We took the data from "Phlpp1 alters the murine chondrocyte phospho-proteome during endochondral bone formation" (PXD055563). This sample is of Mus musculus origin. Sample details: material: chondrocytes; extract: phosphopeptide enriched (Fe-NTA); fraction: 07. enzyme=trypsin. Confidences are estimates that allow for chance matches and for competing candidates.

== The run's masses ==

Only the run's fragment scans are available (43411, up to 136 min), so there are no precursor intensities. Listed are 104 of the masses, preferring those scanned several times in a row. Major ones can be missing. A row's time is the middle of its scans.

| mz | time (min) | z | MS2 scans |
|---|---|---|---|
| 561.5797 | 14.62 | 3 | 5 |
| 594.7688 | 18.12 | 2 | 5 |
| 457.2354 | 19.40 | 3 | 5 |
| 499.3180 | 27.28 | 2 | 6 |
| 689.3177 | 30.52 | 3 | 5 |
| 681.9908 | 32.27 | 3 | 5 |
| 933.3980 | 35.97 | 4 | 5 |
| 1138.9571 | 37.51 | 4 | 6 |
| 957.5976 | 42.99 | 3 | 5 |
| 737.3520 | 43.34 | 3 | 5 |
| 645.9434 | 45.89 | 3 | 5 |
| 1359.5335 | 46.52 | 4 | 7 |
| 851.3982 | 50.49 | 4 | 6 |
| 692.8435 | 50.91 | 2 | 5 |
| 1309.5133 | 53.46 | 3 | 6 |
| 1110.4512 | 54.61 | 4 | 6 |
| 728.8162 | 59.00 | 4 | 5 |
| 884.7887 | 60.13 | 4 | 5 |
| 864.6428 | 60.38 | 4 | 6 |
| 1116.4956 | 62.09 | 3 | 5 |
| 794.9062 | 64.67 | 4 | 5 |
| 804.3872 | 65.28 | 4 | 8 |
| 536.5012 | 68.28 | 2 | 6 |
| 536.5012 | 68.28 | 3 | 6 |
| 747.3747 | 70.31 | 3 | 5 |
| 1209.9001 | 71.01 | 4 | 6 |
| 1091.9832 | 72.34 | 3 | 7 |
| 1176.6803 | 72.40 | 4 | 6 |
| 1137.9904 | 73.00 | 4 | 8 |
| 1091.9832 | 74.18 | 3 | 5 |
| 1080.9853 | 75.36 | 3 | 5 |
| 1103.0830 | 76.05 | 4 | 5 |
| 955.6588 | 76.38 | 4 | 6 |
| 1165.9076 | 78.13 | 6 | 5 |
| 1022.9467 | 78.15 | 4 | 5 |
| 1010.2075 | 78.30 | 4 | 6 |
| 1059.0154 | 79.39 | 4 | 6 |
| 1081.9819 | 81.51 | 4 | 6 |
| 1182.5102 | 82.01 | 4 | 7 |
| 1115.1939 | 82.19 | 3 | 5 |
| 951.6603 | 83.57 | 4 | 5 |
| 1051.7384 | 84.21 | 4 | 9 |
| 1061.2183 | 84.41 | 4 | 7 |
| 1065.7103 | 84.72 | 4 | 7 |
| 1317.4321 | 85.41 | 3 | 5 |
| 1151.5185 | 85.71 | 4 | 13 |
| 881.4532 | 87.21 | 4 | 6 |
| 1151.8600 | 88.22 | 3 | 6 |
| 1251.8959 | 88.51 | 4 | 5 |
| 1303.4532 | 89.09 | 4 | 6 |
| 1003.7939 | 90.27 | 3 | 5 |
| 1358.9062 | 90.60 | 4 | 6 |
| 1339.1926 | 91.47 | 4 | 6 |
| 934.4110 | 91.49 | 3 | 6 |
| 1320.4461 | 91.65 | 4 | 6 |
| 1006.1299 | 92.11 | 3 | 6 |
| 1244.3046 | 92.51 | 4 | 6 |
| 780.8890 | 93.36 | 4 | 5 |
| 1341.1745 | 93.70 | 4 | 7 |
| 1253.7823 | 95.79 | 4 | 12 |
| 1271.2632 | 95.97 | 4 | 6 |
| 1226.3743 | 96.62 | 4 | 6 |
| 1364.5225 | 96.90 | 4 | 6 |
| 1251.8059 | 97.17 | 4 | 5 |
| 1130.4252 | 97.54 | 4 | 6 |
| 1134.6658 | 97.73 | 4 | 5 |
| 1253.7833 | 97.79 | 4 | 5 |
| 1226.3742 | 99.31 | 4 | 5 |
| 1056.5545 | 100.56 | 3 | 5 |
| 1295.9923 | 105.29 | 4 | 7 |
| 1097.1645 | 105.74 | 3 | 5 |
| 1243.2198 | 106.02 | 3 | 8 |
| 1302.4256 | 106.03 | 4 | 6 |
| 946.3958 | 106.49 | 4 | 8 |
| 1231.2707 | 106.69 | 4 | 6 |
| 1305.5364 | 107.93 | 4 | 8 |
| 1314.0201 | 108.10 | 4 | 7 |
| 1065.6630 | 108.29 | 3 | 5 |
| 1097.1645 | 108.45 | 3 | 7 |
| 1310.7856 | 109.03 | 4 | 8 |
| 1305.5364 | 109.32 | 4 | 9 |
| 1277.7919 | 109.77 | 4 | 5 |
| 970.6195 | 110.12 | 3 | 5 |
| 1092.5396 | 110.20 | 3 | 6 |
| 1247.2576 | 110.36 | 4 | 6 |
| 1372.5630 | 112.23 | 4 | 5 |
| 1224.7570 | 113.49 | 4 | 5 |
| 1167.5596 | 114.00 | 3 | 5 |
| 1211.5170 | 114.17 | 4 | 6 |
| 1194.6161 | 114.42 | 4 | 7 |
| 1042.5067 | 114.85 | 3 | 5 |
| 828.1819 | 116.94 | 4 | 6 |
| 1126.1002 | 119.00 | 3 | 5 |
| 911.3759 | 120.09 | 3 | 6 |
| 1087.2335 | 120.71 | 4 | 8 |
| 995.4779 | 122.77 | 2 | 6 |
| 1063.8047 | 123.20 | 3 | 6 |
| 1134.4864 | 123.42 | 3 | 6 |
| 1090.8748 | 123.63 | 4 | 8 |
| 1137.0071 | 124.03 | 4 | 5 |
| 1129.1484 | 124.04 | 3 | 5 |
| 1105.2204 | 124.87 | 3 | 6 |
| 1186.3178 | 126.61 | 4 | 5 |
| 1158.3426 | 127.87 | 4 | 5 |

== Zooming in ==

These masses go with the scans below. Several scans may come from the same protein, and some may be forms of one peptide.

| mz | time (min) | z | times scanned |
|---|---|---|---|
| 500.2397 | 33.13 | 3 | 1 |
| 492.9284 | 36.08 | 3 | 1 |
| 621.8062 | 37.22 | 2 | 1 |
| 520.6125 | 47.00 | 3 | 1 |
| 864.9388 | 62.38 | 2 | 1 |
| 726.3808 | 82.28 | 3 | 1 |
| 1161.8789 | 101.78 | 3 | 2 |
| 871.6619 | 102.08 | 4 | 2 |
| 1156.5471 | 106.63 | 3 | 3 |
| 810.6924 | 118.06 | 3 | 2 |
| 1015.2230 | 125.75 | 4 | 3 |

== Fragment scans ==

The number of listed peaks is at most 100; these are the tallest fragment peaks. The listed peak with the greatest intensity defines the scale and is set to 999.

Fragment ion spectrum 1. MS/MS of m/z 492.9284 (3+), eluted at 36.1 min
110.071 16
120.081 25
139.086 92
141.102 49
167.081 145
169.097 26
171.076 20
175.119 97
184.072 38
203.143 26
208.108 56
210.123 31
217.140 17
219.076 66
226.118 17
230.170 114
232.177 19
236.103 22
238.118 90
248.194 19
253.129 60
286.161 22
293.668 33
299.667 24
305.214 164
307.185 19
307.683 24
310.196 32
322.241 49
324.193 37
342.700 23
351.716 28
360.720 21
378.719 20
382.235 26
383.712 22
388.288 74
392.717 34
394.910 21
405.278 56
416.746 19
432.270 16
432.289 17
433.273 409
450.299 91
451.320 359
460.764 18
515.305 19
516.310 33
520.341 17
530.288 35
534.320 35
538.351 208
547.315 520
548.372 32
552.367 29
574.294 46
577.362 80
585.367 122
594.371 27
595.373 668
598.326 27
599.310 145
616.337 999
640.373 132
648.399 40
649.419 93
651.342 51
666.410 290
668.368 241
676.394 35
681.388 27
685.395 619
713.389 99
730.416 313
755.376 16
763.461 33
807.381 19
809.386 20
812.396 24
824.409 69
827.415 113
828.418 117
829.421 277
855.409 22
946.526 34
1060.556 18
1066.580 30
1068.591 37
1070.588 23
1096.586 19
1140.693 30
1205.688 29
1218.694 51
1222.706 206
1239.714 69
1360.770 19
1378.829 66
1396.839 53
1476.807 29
Interpretation: [TMTpro]-QNS[Phospho]PAGSK[TMTpro] (prob. 0.99)
Protein: Ataxin-2 (Atxn2, O70305)
Matched peaks:
- 141.102: internal PA-CO
- 169.097: internal PA
- 226.118: internal PAG
- 305.214: tag ion
- 382.235: y5++
- 405.278: a1+
- 416.746: y6-H3PO4++
- 433.273: b1+
- 451.320: y1+
- 520.341: y2-H2O+
- 530.288: b2-NH3+
- 538.351: y2+
- 547.315: b2+
- 577.362: y3-H2O+
- 595.373: y3+
- 616.337: b3-H3PO4+
- 648.399: y4-H2O+
- 666.410: y4+
- 713.389: b4-H3PO4+
- 763.461: y5+
- 946.526: y7-H3PO4+

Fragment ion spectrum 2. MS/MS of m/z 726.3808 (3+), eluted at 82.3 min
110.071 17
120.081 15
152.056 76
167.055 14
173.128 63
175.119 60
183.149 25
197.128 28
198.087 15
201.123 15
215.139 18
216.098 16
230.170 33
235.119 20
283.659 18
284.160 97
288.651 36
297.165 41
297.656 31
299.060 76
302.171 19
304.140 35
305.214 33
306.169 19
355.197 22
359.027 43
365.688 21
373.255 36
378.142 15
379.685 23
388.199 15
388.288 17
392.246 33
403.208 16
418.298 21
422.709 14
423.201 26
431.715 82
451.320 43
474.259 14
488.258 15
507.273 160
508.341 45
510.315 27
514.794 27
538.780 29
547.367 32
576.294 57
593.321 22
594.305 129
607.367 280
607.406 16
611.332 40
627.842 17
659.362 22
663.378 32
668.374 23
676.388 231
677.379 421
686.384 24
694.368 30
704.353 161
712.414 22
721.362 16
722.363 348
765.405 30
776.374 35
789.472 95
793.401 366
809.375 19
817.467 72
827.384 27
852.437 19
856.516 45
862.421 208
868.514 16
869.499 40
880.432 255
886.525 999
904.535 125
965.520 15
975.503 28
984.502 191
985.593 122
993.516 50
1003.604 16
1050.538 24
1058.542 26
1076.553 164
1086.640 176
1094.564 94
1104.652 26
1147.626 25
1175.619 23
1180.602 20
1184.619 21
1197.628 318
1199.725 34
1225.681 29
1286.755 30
Interpretation: [TMTpro]-SDSQASLTVPLS[Phospho]PHVVR (prob. 0.99)
Protein: Guanine nucleotide exchange protein SMCR8 (Smcr8, Q3UMB5)
Matched peaks:
- 110.071: immonium H
- 173.128: internal SL-CO
- 175.119: y1+
- 197.128: internal VP
- 198.087: internal SQ-H2O
- 201.123: internal SL
- 215.139: internal LT
- 216.098: internal SQ
- 235.119: internal PH
- 284.160: internal SLT-H2O
- 302.171: internal SLT
- 305.214: tag ion
- 373.255: y3+
- 378.142: internal PLS[Phospho]
- 392.246: b1+
- 507.273: b2+
- 510.315: y4+
- 576.294: b3-H2O+
- 594.305: b3+
- 607.367: y5+
- 676.388: y6-H3PO4+
- 694.368: a4+
- 704.353: b4-H2O+
- 722.363: b4+
- 765.405: a5+
- 776.374: b5-NH3+
- 789.472: y7-H3PO4+
- 793.401: b5+
- 852.437: a6+
- 862.421: b6-H2O+
- 880.432: b6+
- 886.525: y8-H3PO4+
- 965.520: a7+
- 975.503: b7-H2O+
- 984.502: y8+
- 985.593: y9-H3PO4+
- 993.516: b7+
- 1076.553: b8-H2O+
- 1086.640: y10-H3PO4+
- 1094.564: b8+
- 1175.619: b9-H2O+
- 1184.619: y10+
- 1199.725: y11-H3PO4+
- 1286.755: y12-H3PO4+

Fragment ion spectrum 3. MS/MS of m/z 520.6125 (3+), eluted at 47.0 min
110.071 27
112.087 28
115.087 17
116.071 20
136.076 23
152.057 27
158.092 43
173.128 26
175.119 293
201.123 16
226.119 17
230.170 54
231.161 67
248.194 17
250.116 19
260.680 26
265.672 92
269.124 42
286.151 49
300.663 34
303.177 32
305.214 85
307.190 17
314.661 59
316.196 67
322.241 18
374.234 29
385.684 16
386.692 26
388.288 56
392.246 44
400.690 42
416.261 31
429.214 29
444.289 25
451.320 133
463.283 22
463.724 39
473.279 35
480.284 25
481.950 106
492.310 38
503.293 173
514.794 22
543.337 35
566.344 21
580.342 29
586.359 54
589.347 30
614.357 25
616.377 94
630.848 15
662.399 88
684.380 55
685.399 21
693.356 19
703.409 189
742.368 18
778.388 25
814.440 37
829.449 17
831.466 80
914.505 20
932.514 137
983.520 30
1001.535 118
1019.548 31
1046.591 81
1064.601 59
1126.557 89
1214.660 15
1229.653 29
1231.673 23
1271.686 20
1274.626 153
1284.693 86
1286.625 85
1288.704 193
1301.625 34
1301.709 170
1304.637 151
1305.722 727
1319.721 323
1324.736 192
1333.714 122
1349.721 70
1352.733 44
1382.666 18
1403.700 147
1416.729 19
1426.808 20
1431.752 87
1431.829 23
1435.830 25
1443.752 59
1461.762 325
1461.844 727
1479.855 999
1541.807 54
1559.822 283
Interpretation: [TMTpro]-RS[Phospho]TQSLSLQR (prob. 0.98)
Protein: Uncharacterized protein C11orf96 homolog (Ag2, Q3UPL5)
Matched peaks:
- 112.087: immonium R-NH3
- 158.092: y1-NH3+
- 175.119: y1+
- 231.161: b1++
- 265.672: b2-H3PO4++
- 286.151: y2-NH3+
- 303.177: y2+
- 305.214: tag ion
- 314.661: b2++
- 316.196: b3-H3PO4++
- 416.261: y3+
- 429.214: b4++
- 463.724: b5-H2O++
- 480.284: b6-H3PO4++
- 503.293: y4+
- 580.342: b8-H3PO4++
- 616.377: y5+
- 685.399: y6-H2O+
- 693.356: b9++
- 703.409: y6+
- 814.440: y7-NH3+
- 831.466: y7+
- 914.505: y8-H2O+
- 932.514: y8+
- 1001.535: y9-H3PO4+
- 1046.591: b7-H3PO4+
- 1126.557: b7-H2O+
- 1559.822: prec+

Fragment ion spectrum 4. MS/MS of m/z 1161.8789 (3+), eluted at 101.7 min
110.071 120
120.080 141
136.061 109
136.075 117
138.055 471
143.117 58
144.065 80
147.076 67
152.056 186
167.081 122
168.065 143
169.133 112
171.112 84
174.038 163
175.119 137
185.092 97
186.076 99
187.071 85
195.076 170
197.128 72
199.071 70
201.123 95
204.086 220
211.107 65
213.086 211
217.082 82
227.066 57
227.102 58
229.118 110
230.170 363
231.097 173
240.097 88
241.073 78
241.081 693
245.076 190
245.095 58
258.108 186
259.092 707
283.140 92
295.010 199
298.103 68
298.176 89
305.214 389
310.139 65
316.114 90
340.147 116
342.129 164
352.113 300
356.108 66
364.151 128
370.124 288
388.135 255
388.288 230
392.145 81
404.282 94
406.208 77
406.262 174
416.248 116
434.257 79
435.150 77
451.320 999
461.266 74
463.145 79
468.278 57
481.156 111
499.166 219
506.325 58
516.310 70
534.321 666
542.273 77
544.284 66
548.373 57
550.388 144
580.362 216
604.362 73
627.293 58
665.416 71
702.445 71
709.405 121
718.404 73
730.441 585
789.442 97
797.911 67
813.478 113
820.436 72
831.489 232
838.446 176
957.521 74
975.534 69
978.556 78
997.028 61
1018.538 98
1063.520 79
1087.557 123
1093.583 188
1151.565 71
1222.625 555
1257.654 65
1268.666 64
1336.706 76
Interpretation: [TMTpro]-TQPVTFDEIQEVEEEGVS[Phospho]PM[Oxidation]EEEK[TMTpro] (prob. 0.99)
Protein: Uncharacterized protein C11orf96 homolog (Ag2, Q3UPL5)
Matched peaks:
- 120.080: immonium F
- 298.103: internal EEG-H2O
- 298.176: internal PVT
- 305.214: tag ion
- 316.114: internal EEG
- 364.151: internal TFD
- 370.124: internal EEE-H2O
- 388.135: internal EEE
- 392.145: internal FDE
- 406.262: b1+
- 451.320: y1+
- 506.325: a2+
- 516.310: b2-H2O+
- 534.321: b2+
- 580.362: y2+
- 702.445: a4+
- 709.405: y3+
- 730.441: b4+
- 813.478: b5-H2O+
- 820.436: y4-H2O+
- 831.489: b5+
- 838.446: y4+
- 978.556: b6+
- 1018.538: y6-CH4SO+
- 1093.583: b7+
- 1151.565: y7-H3PO4+
- 1222.625: b8+

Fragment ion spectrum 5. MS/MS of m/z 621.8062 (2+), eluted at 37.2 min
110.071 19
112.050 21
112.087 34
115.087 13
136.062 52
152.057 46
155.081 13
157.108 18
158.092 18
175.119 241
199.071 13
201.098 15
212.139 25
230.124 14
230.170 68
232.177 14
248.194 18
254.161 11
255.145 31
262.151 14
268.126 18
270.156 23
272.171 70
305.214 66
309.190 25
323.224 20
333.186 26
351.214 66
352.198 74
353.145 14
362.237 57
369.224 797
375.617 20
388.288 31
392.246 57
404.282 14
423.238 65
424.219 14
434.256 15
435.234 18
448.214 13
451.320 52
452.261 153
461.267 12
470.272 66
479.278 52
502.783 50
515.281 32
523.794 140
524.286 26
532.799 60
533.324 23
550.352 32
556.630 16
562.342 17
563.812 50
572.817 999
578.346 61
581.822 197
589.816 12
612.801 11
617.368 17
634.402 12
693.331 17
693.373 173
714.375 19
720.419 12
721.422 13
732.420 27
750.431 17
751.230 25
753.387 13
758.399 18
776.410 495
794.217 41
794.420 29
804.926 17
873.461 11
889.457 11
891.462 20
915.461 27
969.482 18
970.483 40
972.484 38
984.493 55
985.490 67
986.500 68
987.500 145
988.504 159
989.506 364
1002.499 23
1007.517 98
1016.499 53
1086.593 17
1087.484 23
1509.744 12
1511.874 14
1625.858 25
Interpretation: [TMTpro]-SSVDT[Phospho]PPR (prob. 0.99)
Protein: Male-specific lethal 1 homolog (Msl1, Q6PDM1)
Matched peaks:
- 112.087: immonium R-NH3
- 157.108: y1-H2O+
- 158.092: y1-NH3+
- 175.119: y1+
- 254.161: y2-H2O+
- 255.145: y2-NH3+
- 272.171: y2+
- 305.214: tag ion
- 351.214: y3-H2O+
- 352.198: y3-NH3+
- 369.224: y3+
- 392.246: b1+
- 452.261: y4-H3PO4+
- 461.267: b2-H2O+
- 479.278: b2+
- 550.352: a3+
- 572.817: prec-H3PO4++
- 578.346: b3+
- 612.801: prec-H2O++
- 693.373: b4+
- 753.387: y7-H3PO4+
- 776.410: b5-H3PO4+
- 873.461: b6-H3PO4+

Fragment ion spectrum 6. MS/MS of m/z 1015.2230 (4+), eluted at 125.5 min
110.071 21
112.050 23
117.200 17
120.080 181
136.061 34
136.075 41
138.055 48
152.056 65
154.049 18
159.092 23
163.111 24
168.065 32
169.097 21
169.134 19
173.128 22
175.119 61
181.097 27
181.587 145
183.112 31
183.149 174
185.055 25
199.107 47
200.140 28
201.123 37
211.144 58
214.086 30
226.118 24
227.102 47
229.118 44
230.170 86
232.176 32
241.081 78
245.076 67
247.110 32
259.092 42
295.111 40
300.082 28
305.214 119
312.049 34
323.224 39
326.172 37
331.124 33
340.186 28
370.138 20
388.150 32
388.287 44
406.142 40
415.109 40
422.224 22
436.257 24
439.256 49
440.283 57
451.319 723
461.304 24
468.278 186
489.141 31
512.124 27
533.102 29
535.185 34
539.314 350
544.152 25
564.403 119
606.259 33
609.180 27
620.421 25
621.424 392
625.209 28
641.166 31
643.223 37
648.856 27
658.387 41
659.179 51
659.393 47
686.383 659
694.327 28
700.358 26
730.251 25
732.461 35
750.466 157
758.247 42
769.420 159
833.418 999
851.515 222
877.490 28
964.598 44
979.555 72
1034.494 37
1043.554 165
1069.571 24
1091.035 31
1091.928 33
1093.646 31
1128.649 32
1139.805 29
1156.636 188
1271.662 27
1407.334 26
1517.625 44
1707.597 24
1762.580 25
Interpretation: [TMTpro]-YAFM[Oxidation]PLIDDSDDEVEEFM[Oxidation]VTS[Phospho]ENLTEGIK[TMTpro] (prob. 0.35) / [TMTpro]-YAFM[Oxidation]PLIDDS[Phospho]DDEVEEFM[Oxidation]VTSENLTEGIK[TMTpro] (prob. 0.30) / [TMTpro]-YAFM[Oxidation]PLIDDSDDEVEEFM[Oxidation]VT[Phospho]SENLTEGIK[TMTpro] (prob. 0.20)
Positional isomers that this scan does not fully resolve.
Protein: Transmembrane protein 87B (Tmem87b, Q8BKU8)
Matched peaks for the leading candidate:
- 120.080: immonium F
- 136.075: immonium Y
- 173.128: internal VT-CO
- 183.112: internal VT-H2O
- 183.149: internal PL-CO
- 201.123: internal VT
- 211.144: internal PL
- 229.118: internal ID
- 241.081: internal EE-H2O
- 245.076: internal DE
- 247.110: internal M[Oxidation]V
- 259.092: internal EE
- 295.111: internal FM[Oxidation]
- 305.214: tag ion
- 439.256: internal PLID
- 440.283: a1+
- 451.319: y1+
- 468.278: b1+
- 539.314: b2+
- 564.403: y2+
- 621.424: y3+
- 658.387: a3+
- 686.383: b3+
- 732.461: y4-H2O+
- 750.466: y4+
- 769.420: b4-CH4SO+
- 833.418: b4+
- 851.515: y5+
- 964.598: y6+
- 979.555: b6-CH4SO+
- 1043.554: b6+
- 1128.649: a7+
- 1156.636: b7+
- 1271.662: b8+

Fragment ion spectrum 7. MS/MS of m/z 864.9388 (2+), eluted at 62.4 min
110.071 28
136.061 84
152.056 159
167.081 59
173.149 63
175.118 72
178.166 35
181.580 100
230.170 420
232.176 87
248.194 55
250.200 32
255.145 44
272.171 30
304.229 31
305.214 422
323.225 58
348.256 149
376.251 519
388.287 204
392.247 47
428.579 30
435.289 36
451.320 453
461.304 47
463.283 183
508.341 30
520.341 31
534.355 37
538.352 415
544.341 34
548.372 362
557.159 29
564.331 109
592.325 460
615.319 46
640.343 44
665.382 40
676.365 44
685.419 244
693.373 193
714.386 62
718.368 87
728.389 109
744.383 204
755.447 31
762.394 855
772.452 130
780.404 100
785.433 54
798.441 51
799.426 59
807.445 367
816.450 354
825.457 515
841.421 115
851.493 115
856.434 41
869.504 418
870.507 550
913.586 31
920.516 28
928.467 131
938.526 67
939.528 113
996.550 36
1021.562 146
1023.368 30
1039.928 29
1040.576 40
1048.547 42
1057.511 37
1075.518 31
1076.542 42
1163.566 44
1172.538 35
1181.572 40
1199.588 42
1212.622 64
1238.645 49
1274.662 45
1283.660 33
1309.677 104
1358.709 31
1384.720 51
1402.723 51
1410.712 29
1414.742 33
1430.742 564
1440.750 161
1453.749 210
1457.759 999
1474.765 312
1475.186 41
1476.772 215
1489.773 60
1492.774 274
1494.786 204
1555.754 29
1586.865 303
Interpretation: [TMTpro]-ASETS[Phospho]PSFSK[TMTpro] (prob. 0.99)
Protein: Ataxin-2 (Atxn2, O70305)
Matched peaks:
- 305.214: tag ion
- 348.256: a1+
- 376.251: b1+
- 435.289: a2+
- 451.320: y1+
- 463.283: b2+
- 520.341: y2-H2O+
- 538.352: y2+
- 564.331: a3+
- 592.325: b3+
- 665.382: a4+
- 685.419: y3+
- 693.373: b4+
- 762.394: b5-H3PO4+
- 772.452: y4+
- 851.493: y5-H2O+
- 869.504: y5+
- 938.526: y6-H3PO4+

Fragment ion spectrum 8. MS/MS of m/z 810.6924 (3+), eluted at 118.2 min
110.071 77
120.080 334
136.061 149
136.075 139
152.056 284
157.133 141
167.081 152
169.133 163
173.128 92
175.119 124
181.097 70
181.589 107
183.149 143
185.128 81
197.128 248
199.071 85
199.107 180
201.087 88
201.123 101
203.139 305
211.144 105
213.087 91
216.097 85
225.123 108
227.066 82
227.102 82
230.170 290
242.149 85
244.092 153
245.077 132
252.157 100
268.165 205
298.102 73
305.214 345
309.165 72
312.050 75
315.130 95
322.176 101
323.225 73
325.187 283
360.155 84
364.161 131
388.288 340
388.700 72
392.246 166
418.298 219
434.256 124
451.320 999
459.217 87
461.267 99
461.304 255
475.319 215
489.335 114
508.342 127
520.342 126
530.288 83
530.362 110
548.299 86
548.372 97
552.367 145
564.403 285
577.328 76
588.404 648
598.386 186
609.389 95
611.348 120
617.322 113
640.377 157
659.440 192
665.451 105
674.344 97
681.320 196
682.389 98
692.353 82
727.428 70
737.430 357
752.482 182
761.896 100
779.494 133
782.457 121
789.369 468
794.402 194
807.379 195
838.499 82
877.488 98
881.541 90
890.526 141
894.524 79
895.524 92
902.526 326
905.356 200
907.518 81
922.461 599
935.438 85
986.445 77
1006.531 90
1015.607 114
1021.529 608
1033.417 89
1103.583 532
Interpretation: [TMTpro]-SSSS[Phospho]GDQSSDSLNS[Phospho]PTLLAL (prob. 0.20) / [TMTpro]-SS[Phospho]SSGDQSSDSLNS[Phospho]PTLLAL (prob. 0.20) / [TMTpro]-SSS[Phospho]SGDQSSDSLNS[Phospho]PTLLAL (prob. 0.15)
Positional isomers that this scan does not fully resolve.
Protein: Fos-related antigen 2 (Fosl2, P47930), if the peptide is right
Matched peaks for the leading candidate:
- 185.128: y2-H2O+
- 203.139: y2+
- 305.214: tag ion
- 392.246: b1+
- 461.267: b2-H2O+
- 530.362: y5+
- 548.299: b3-H2O+
- 609.389: y6-H2O+
- 692.353: b5-H3PO4+
- 794.402: y7+
- 807.379: b6-H3PO4+
- 905.356: b6+
- 935.438: b7-H3PO4+
- 1021.529: y9+
- 1033.417: b7+

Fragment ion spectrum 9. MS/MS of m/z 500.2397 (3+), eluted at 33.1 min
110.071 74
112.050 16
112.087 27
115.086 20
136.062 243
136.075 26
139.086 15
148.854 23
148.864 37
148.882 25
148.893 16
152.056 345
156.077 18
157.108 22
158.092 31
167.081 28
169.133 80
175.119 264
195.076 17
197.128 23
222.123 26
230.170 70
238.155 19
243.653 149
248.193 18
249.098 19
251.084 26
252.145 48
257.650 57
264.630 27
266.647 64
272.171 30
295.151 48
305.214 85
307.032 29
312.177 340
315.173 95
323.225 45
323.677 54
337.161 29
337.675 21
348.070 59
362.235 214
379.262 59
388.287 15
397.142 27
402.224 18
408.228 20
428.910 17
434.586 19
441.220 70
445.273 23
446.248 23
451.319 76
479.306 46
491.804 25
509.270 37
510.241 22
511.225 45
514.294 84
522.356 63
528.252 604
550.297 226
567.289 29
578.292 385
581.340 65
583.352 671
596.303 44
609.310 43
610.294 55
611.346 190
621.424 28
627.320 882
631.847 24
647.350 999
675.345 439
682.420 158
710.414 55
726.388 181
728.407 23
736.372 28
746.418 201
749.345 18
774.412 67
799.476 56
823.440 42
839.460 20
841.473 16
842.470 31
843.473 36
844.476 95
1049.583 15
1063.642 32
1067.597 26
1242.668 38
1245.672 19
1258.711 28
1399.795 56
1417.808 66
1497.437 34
Interpretation: [TMTpro]-GM[Oxidation]S[Phospho]PVVSEHR (prob. 0.99)
Protein: Ataxin-2 (Atxn2, O70305)
Matched peaks:
- 110.071: immonium H
- 112.087: immonium R-NH3
- 157.108: y1-H2O+
- 158.092: y1-NH3+
- 169.133: internal PV-CO
- 175.119: y1+
- 197.128: internal PV
- 264.630: y4++
- 295.151: y2-NH3+
- 305.214: tag ion
- 312.177: y2+
- 362.235: b1+
- 441.220: y3+
- 445.273: b2-CH4SO+
- 509.270: b2+
- 510.241: y4-H2O+
- 511.225: y4-NH3+
- 528.252: y4+
- 578.292: b3-H3PO4+
- 609.310: y5-H2O+
- 610.294: y5-NH3+
- 627.320: y5+
- 675.345: b4-H3PO4+
- 726.388: y6+
- 774.412: b5-H3PO4+
- 823.440: y7+

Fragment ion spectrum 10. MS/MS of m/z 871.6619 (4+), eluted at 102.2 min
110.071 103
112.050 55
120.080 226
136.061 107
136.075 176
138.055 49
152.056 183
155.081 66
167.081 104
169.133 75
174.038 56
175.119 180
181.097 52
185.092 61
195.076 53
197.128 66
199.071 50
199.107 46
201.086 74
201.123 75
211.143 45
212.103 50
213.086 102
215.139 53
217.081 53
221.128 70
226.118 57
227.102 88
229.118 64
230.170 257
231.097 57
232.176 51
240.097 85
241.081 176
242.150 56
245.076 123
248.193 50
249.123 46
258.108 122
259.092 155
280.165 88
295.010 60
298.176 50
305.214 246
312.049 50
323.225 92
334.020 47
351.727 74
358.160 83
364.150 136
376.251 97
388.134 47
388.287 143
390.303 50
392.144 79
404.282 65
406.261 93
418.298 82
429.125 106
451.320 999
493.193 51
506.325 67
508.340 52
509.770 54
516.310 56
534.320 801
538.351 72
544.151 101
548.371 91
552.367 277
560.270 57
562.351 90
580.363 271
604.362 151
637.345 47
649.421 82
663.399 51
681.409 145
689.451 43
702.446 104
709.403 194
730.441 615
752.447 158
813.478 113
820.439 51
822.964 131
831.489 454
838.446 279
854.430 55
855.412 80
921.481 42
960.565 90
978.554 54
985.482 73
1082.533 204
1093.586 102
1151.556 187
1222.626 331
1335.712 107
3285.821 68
Same neutral mass as scan 4, in a different charge state. The peaks in common include that scan's b5+, b6+, b7+, b8+, y1+, y2+, y3+ and y4+.
Interpretation: [TMTpro]-TQPVTFDEIQEVEEEGVS[Phospho]PM[Oxidation]EEEK[TMTpro] (prob. 0.99)
Protein: Uncharacterized protein C11orf96 homolog (Ag2, Q3UPL5)
Matched peaks:
- 120.080: immonium F
- 169.133: internal PV-CO
- 197.128: internal PV
- 201.123: internal VT
- 217.081: internal DE-CO
- 221.128: internal TF-CO
- 226.118: internal QP
- 229.118: internal EV
- 231.097: internal EE-CO
- 240.097: internal QE-H2O
- 241.081: internal EE-H2O
- 242.150: internal IQ
- 245.076: internal DE
- 249.123: internal TF
- 258.108: internal QE
- 259.092: internal EE
- 280.165: internal PVT-H2O
- 298.176: internal PVT
- 305.214: tag ion
- 358.160: internal DEI
- 364.150: internal TFD
- 388.134: internal EEE
- 392.144: internal FDE
- 406.261: b1+
- 451.320: y1+
- 493.193: internal TFDE
- 506.325: a2+
- 516.310: b2-H2O+
- 534.320: b2+
- 560.270: internal PVTFD
- 562.351: y2-H2O+
- 580.363: y2+
- 702.446: a4+
- 709.403: y3+
- 730.441: b4+
- 813.478: b5-H2O+
- 820.439: y4-H2O+
- 831.489: b5+
- 838.446: y4+
- 921.481: y5-CH4SO+
- 978.554: b6+
- 985.482: y5+
- 1082.533: y6+
- 1093.586: b7+
- 1151.556: y7-H3PO4+
- 1222.626: b8+
- 1335.712: b9+

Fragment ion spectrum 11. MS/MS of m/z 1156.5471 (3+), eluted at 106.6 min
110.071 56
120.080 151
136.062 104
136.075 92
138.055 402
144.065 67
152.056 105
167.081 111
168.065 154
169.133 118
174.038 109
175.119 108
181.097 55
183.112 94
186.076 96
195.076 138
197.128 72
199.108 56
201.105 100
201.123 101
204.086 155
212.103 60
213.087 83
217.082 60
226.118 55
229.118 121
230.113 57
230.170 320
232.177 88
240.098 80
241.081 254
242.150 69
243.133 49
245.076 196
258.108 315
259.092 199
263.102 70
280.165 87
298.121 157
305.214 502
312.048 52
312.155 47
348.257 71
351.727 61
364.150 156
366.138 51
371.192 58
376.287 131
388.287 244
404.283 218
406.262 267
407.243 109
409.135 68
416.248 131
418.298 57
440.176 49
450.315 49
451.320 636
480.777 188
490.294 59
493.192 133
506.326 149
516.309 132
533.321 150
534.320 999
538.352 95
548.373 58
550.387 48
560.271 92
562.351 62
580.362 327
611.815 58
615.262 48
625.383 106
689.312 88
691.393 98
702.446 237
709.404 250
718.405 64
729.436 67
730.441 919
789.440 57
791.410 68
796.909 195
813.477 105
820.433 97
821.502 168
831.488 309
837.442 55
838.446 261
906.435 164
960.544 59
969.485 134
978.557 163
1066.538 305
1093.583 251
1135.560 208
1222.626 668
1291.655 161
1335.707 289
Compared with scan 4, the neutral mass is about 16.00 Da lighter. The peaks in common include scan 4's b5+, b6+, b7+, b8+, y1+, y2+, y3+ and y4+.
Interpretation: [TMTpro]-TQPVTFDEIQEVEEEGVS[Phospho]PMEEEK[TMTpro] (prob. 0.99)
Protein: Uncharacterized protein C11orf96 homolog (Ag2, Q3UPL5)
Matched peaks:
- 120.080: immonium F
- 169.133: internal PV-CO
- 183.112: internal VT-H2O
- 197.128: internal PV
- 201.123: internal VT
- 217.082: internal DE-CO
- 226.118: internal QP
- 229.118: internal EV
- 230.113: internal QE-CO
- 240.098: internal QE-H2O
- 241.081: internal EE-H2O
- 242.150: internal IQ
- 243.133: internal EI
- 245.076: internal DE
- 258.108: internal QE
- 259.092: internal EE
- 263.102: internal FD
- 305.214: tag ion
- 364.150: internal TFD
- 371.192: internal EIQ
- 406.262: b1+
- 451.320: y1+
- 493.192: internal TFDE
- 506.326: a2+
- 516.309: b2-H2O+
- 534.320: b2+
- 560.271: internal PVTFD
- 562.351: y2-H2O+
- 580.362: y2+
- 689.312: internal PVTFDE
- 691.393: y3-H2O+
- 702.446: a4+
- 709.404: y3+
- 730.441: b4+
- 813.477: b5-H2O+
- 820.433: y4-H2O+
- 831.488: b5+
- 838.446: y4+
- 960.544: b6-H2O+
- 969.485: y5+
- 978.557: b6+
- 1066.538: y6+
- 1093.583: b7+
- 1135.560: y7-H3PO4+
- 1222.626: b8+
- 1291.655: y9-H3PO4+
- 1335.707: b9+

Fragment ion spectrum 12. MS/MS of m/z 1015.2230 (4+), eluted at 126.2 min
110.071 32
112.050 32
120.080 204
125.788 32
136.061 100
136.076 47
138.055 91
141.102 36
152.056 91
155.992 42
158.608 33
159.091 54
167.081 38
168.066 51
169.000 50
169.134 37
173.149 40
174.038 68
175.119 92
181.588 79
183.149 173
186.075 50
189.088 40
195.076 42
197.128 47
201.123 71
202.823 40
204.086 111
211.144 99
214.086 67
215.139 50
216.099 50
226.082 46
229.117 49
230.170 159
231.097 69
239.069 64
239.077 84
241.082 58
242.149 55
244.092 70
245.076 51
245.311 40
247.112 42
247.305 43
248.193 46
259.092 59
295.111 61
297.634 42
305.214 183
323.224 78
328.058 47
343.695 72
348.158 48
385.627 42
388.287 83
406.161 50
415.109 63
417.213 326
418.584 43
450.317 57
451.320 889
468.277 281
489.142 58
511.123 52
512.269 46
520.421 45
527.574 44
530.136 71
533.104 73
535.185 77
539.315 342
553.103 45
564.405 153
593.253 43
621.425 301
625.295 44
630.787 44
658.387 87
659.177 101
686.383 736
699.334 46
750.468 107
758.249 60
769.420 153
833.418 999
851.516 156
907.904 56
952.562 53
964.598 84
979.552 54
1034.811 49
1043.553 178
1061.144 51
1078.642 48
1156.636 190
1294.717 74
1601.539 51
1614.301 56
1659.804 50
Interpretation: [TMTpro]-YAFM[Oxidation]PLIDDS[Phospho]DDEVEEFM[Oxidation]VTSENLTEGIK[TMTpro] (prob. 0.90) / [TMTpro]-YAFM[Oxidation]PLIDDSDDEVEEFM[Oxidation]VT[Phospho]SENLTEGIK[TMTpro] (prob. 0.05)
Positional isomers that this scan does not fully resolve.
Protein: Transmembrane protein 87B (Tmem87b, Q8BKU8)
Matched peaks for the leading candidate:
- 120.080: immonium F
- 136.076: immonium Y
- 183.149: internal PL-CO
- 189.088: internal TS
- 197.128: internal LT-H2O
- 201.123: internal VT
- 211.144: internal PL
- 215.139: internal LT
- 216.099: internal EN-CO
- 226.082: internal EN-H2O
- 229.117: internal ID
- 231.097: internal TE
- 241.082: internal EE-H2O
- 244.092: internal EN
- 245.076: internal DE
- 247.112: internal M[Oxidation]V
- 259.092: internal EE
- 295.111: internal FM[Oxidation]
- 305.214: tag ion
- 348.158: internal M[Oxidation]VT
- 406.161: internal EEF
- 451.320: y1+
- 468.277: b1+
- 539.315: b2+
- 564.405: y2+
- 621.425: y3+
- 658.387: a3+
- 686.383: b3+
- 750.468: y4+
- 769.420: b4-CH4SO+
- 833.418: b4+
- 851.516: y5+
- 964.598: y6+
- 979.552: b6-CH4SO+
- 1043.553: b6+
- 1078.642: y7+
- 1156.636: b7+
- 1294.717: y9+

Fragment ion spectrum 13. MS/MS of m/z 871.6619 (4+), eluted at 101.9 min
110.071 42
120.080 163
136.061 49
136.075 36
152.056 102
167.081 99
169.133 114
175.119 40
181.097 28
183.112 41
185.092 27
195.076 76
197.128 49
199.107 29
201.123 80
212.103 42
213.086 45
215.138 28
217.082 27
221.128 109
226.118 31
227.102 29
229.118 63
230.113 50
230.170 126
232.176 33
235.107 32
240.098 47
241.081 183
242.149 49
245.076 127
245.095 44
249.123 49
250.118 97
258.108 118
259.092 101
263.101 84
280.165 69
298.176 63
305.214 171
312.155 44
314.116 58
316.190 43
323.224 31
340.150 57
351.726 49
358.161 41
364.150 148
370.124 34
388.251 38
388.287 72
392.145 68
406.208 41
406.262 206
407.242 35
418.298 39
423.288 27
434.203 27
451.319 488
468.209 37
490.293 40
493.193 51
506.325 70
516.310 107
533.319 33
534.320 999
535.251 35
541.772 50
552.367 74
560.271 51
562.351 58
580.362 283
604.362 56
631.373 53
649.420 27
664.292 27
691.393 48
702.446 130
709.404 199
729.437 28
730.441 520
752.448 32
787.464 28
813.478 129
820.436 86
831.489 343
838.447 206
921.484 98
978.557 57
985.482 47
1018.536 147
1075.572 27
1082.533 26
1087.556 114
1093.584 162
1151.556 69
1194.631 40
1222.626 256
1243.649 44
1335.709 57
The same precursor as scan 10 and at about the same time. The peaks in common include scan 10's b8+, b9+, y1+, y2+, y3+, y4+, y5+ and y6+.
Interpretation: [TMTpro]-TQPVTFDEIQEVEEEGVS[Phospho]PM[Oxidation]EEEK[TMTpro] (prob. 0.99)
Protein: Uncharacterized protein C11orf96 homolog (Ag2, Q3UPL5)
Matched peaks:
- 120.080: immonium F
- 169.133: internal PV-CO
- 183.112: internal VT-H2O
- 197.128: internal PV
- 201.123: internal VT
- 217.082: internal DE-CO
- 221.128: internal TF-CO
- 226.118: internal QP
- 229.118: internal EV
- 230.113: internal QE-CO
- 235.107: internal FD-CO
- 240.098: internal QE-H2O
- 241.081: internal EE-H2O
- 242.149: internal IQ
- 245.076: internal DE
- 245.095: internal PM[Oxidation]
- 249.123: internal TF
- 258.108: internal QE
- 259.092: internal EE
- 263.101: internal FD
- 280.165: internal PVT-H2O
- 298.176: internal PVT
- 305.214: tag ion
- 340.150: internal DEI-H2O
- 358.161: internal DEI
- 364.150: internal TFD
- 392.145: internal FDE
- 406.262: b1+
- 451.319: y1+
- 493.193: internal TFDE
- 506.325: a2+
- 516.310: b2-H2O+
- 534.320: b2+
- 541.772: y6++
- 560.271: internal PVTFD
- 562.351: y2-H2O+
- 580.362: y2+
- 631.373: b3+
- 691.393: y3-H2O+
- 702.446: a4+
- 709.404: y3+
- 730.441: b4+
- 813.478: b5-H2O+
- 820.436: y4-H2O+
- 831.489: b5+
- 838.447: y4+
- 921.484: y5-CH4SO+
- 978.557: b6+
- 985.482: y5+
- 1018.536: y6-CH4SO+
- 1075.572: b7-H2O+
- 1082.533: y6+
- 1093.584: b7+
- 1151.556: y7-H3PO4+
- 1194.631: a8+
- 1222.626: b8+
- 1335.709: b9+

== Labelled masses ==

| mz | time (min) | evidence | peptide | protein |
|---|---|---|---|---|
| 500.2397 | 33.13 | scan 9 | [TMTpro]-GM[Oxidation]S[Phospho]PVVSEHR | Atxn2 |
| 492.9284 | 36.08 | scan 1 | [TMTpro]-QNS[Phospho]PAGSK[TMTpro] | Atxn2 |
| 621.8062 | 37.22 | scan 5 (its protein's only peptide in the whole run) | [TMTpro]-SSVDT[Phospho]PPR | Msl1 (rests on one peptide) |
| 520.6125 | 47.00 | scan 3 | [TMTpro]-RS[Phospho]TQSLSLQR | Ag2 |
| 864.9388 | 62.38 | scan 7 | [TMTpro]-ASETS[Phospho]PSFSK[TMTpro] | Atxn2 |
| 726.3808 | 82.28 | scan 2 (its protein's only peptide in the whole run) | [TMTpro]-SDSQASLTVPLS[Phospho]PHVVR | Smcr8 (rests on one peptide) |
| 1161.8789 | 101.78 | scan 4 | [TMTpro]-TQPVTFDEIQEVEEEGVS[Phospho]PM[Oxidation]EEEK[TMTpro] | Ag2 |
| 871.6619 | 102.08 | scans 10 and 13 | [TMTpro]-TQPVTFDEIQEVEEEGVS[Phospho]PM[Oxidation]EEEK[TMTpro] | Ag2 |
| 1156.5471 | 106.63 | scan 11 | [TMTpro]-TQPVTFDEIQEVEEEGVS[Phospho]PMEEEK[TMTpro] | Ag2 |
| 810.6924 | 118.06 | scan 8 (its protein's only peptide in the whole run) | [TMTpro]-SSSS[Phospho]GDQSSDSLNS[Phospho]PTLLAL (only a guess) | Fosl2, if the peptide is right (rests on one peptide) |
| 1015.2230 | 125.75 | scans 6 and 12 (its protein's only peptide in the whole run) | [TMTpro]-YAFM[Oxidation]PLIDDS[Phospho]DDEVEEFM[Oxidation]VTSENLTEGIK[TMTpro] (site uncertain) | Tmem87b (rests on one peptide) |

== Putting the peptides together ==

- Scans 1, 7 and 9: 3 peptides of Ataxin-2 (Atxn2, O70305). These scans cover residues 725-732, 737-746 and 751-760 of its 1285 residues.
- Scans 3, 4, 10, 11 and 13: 2 peptides of Uncharacterized protein C11orf96 homolog (Ag2, Q3UPL5). These scans cover residues 179-202 and 216-225 of its 246 residues.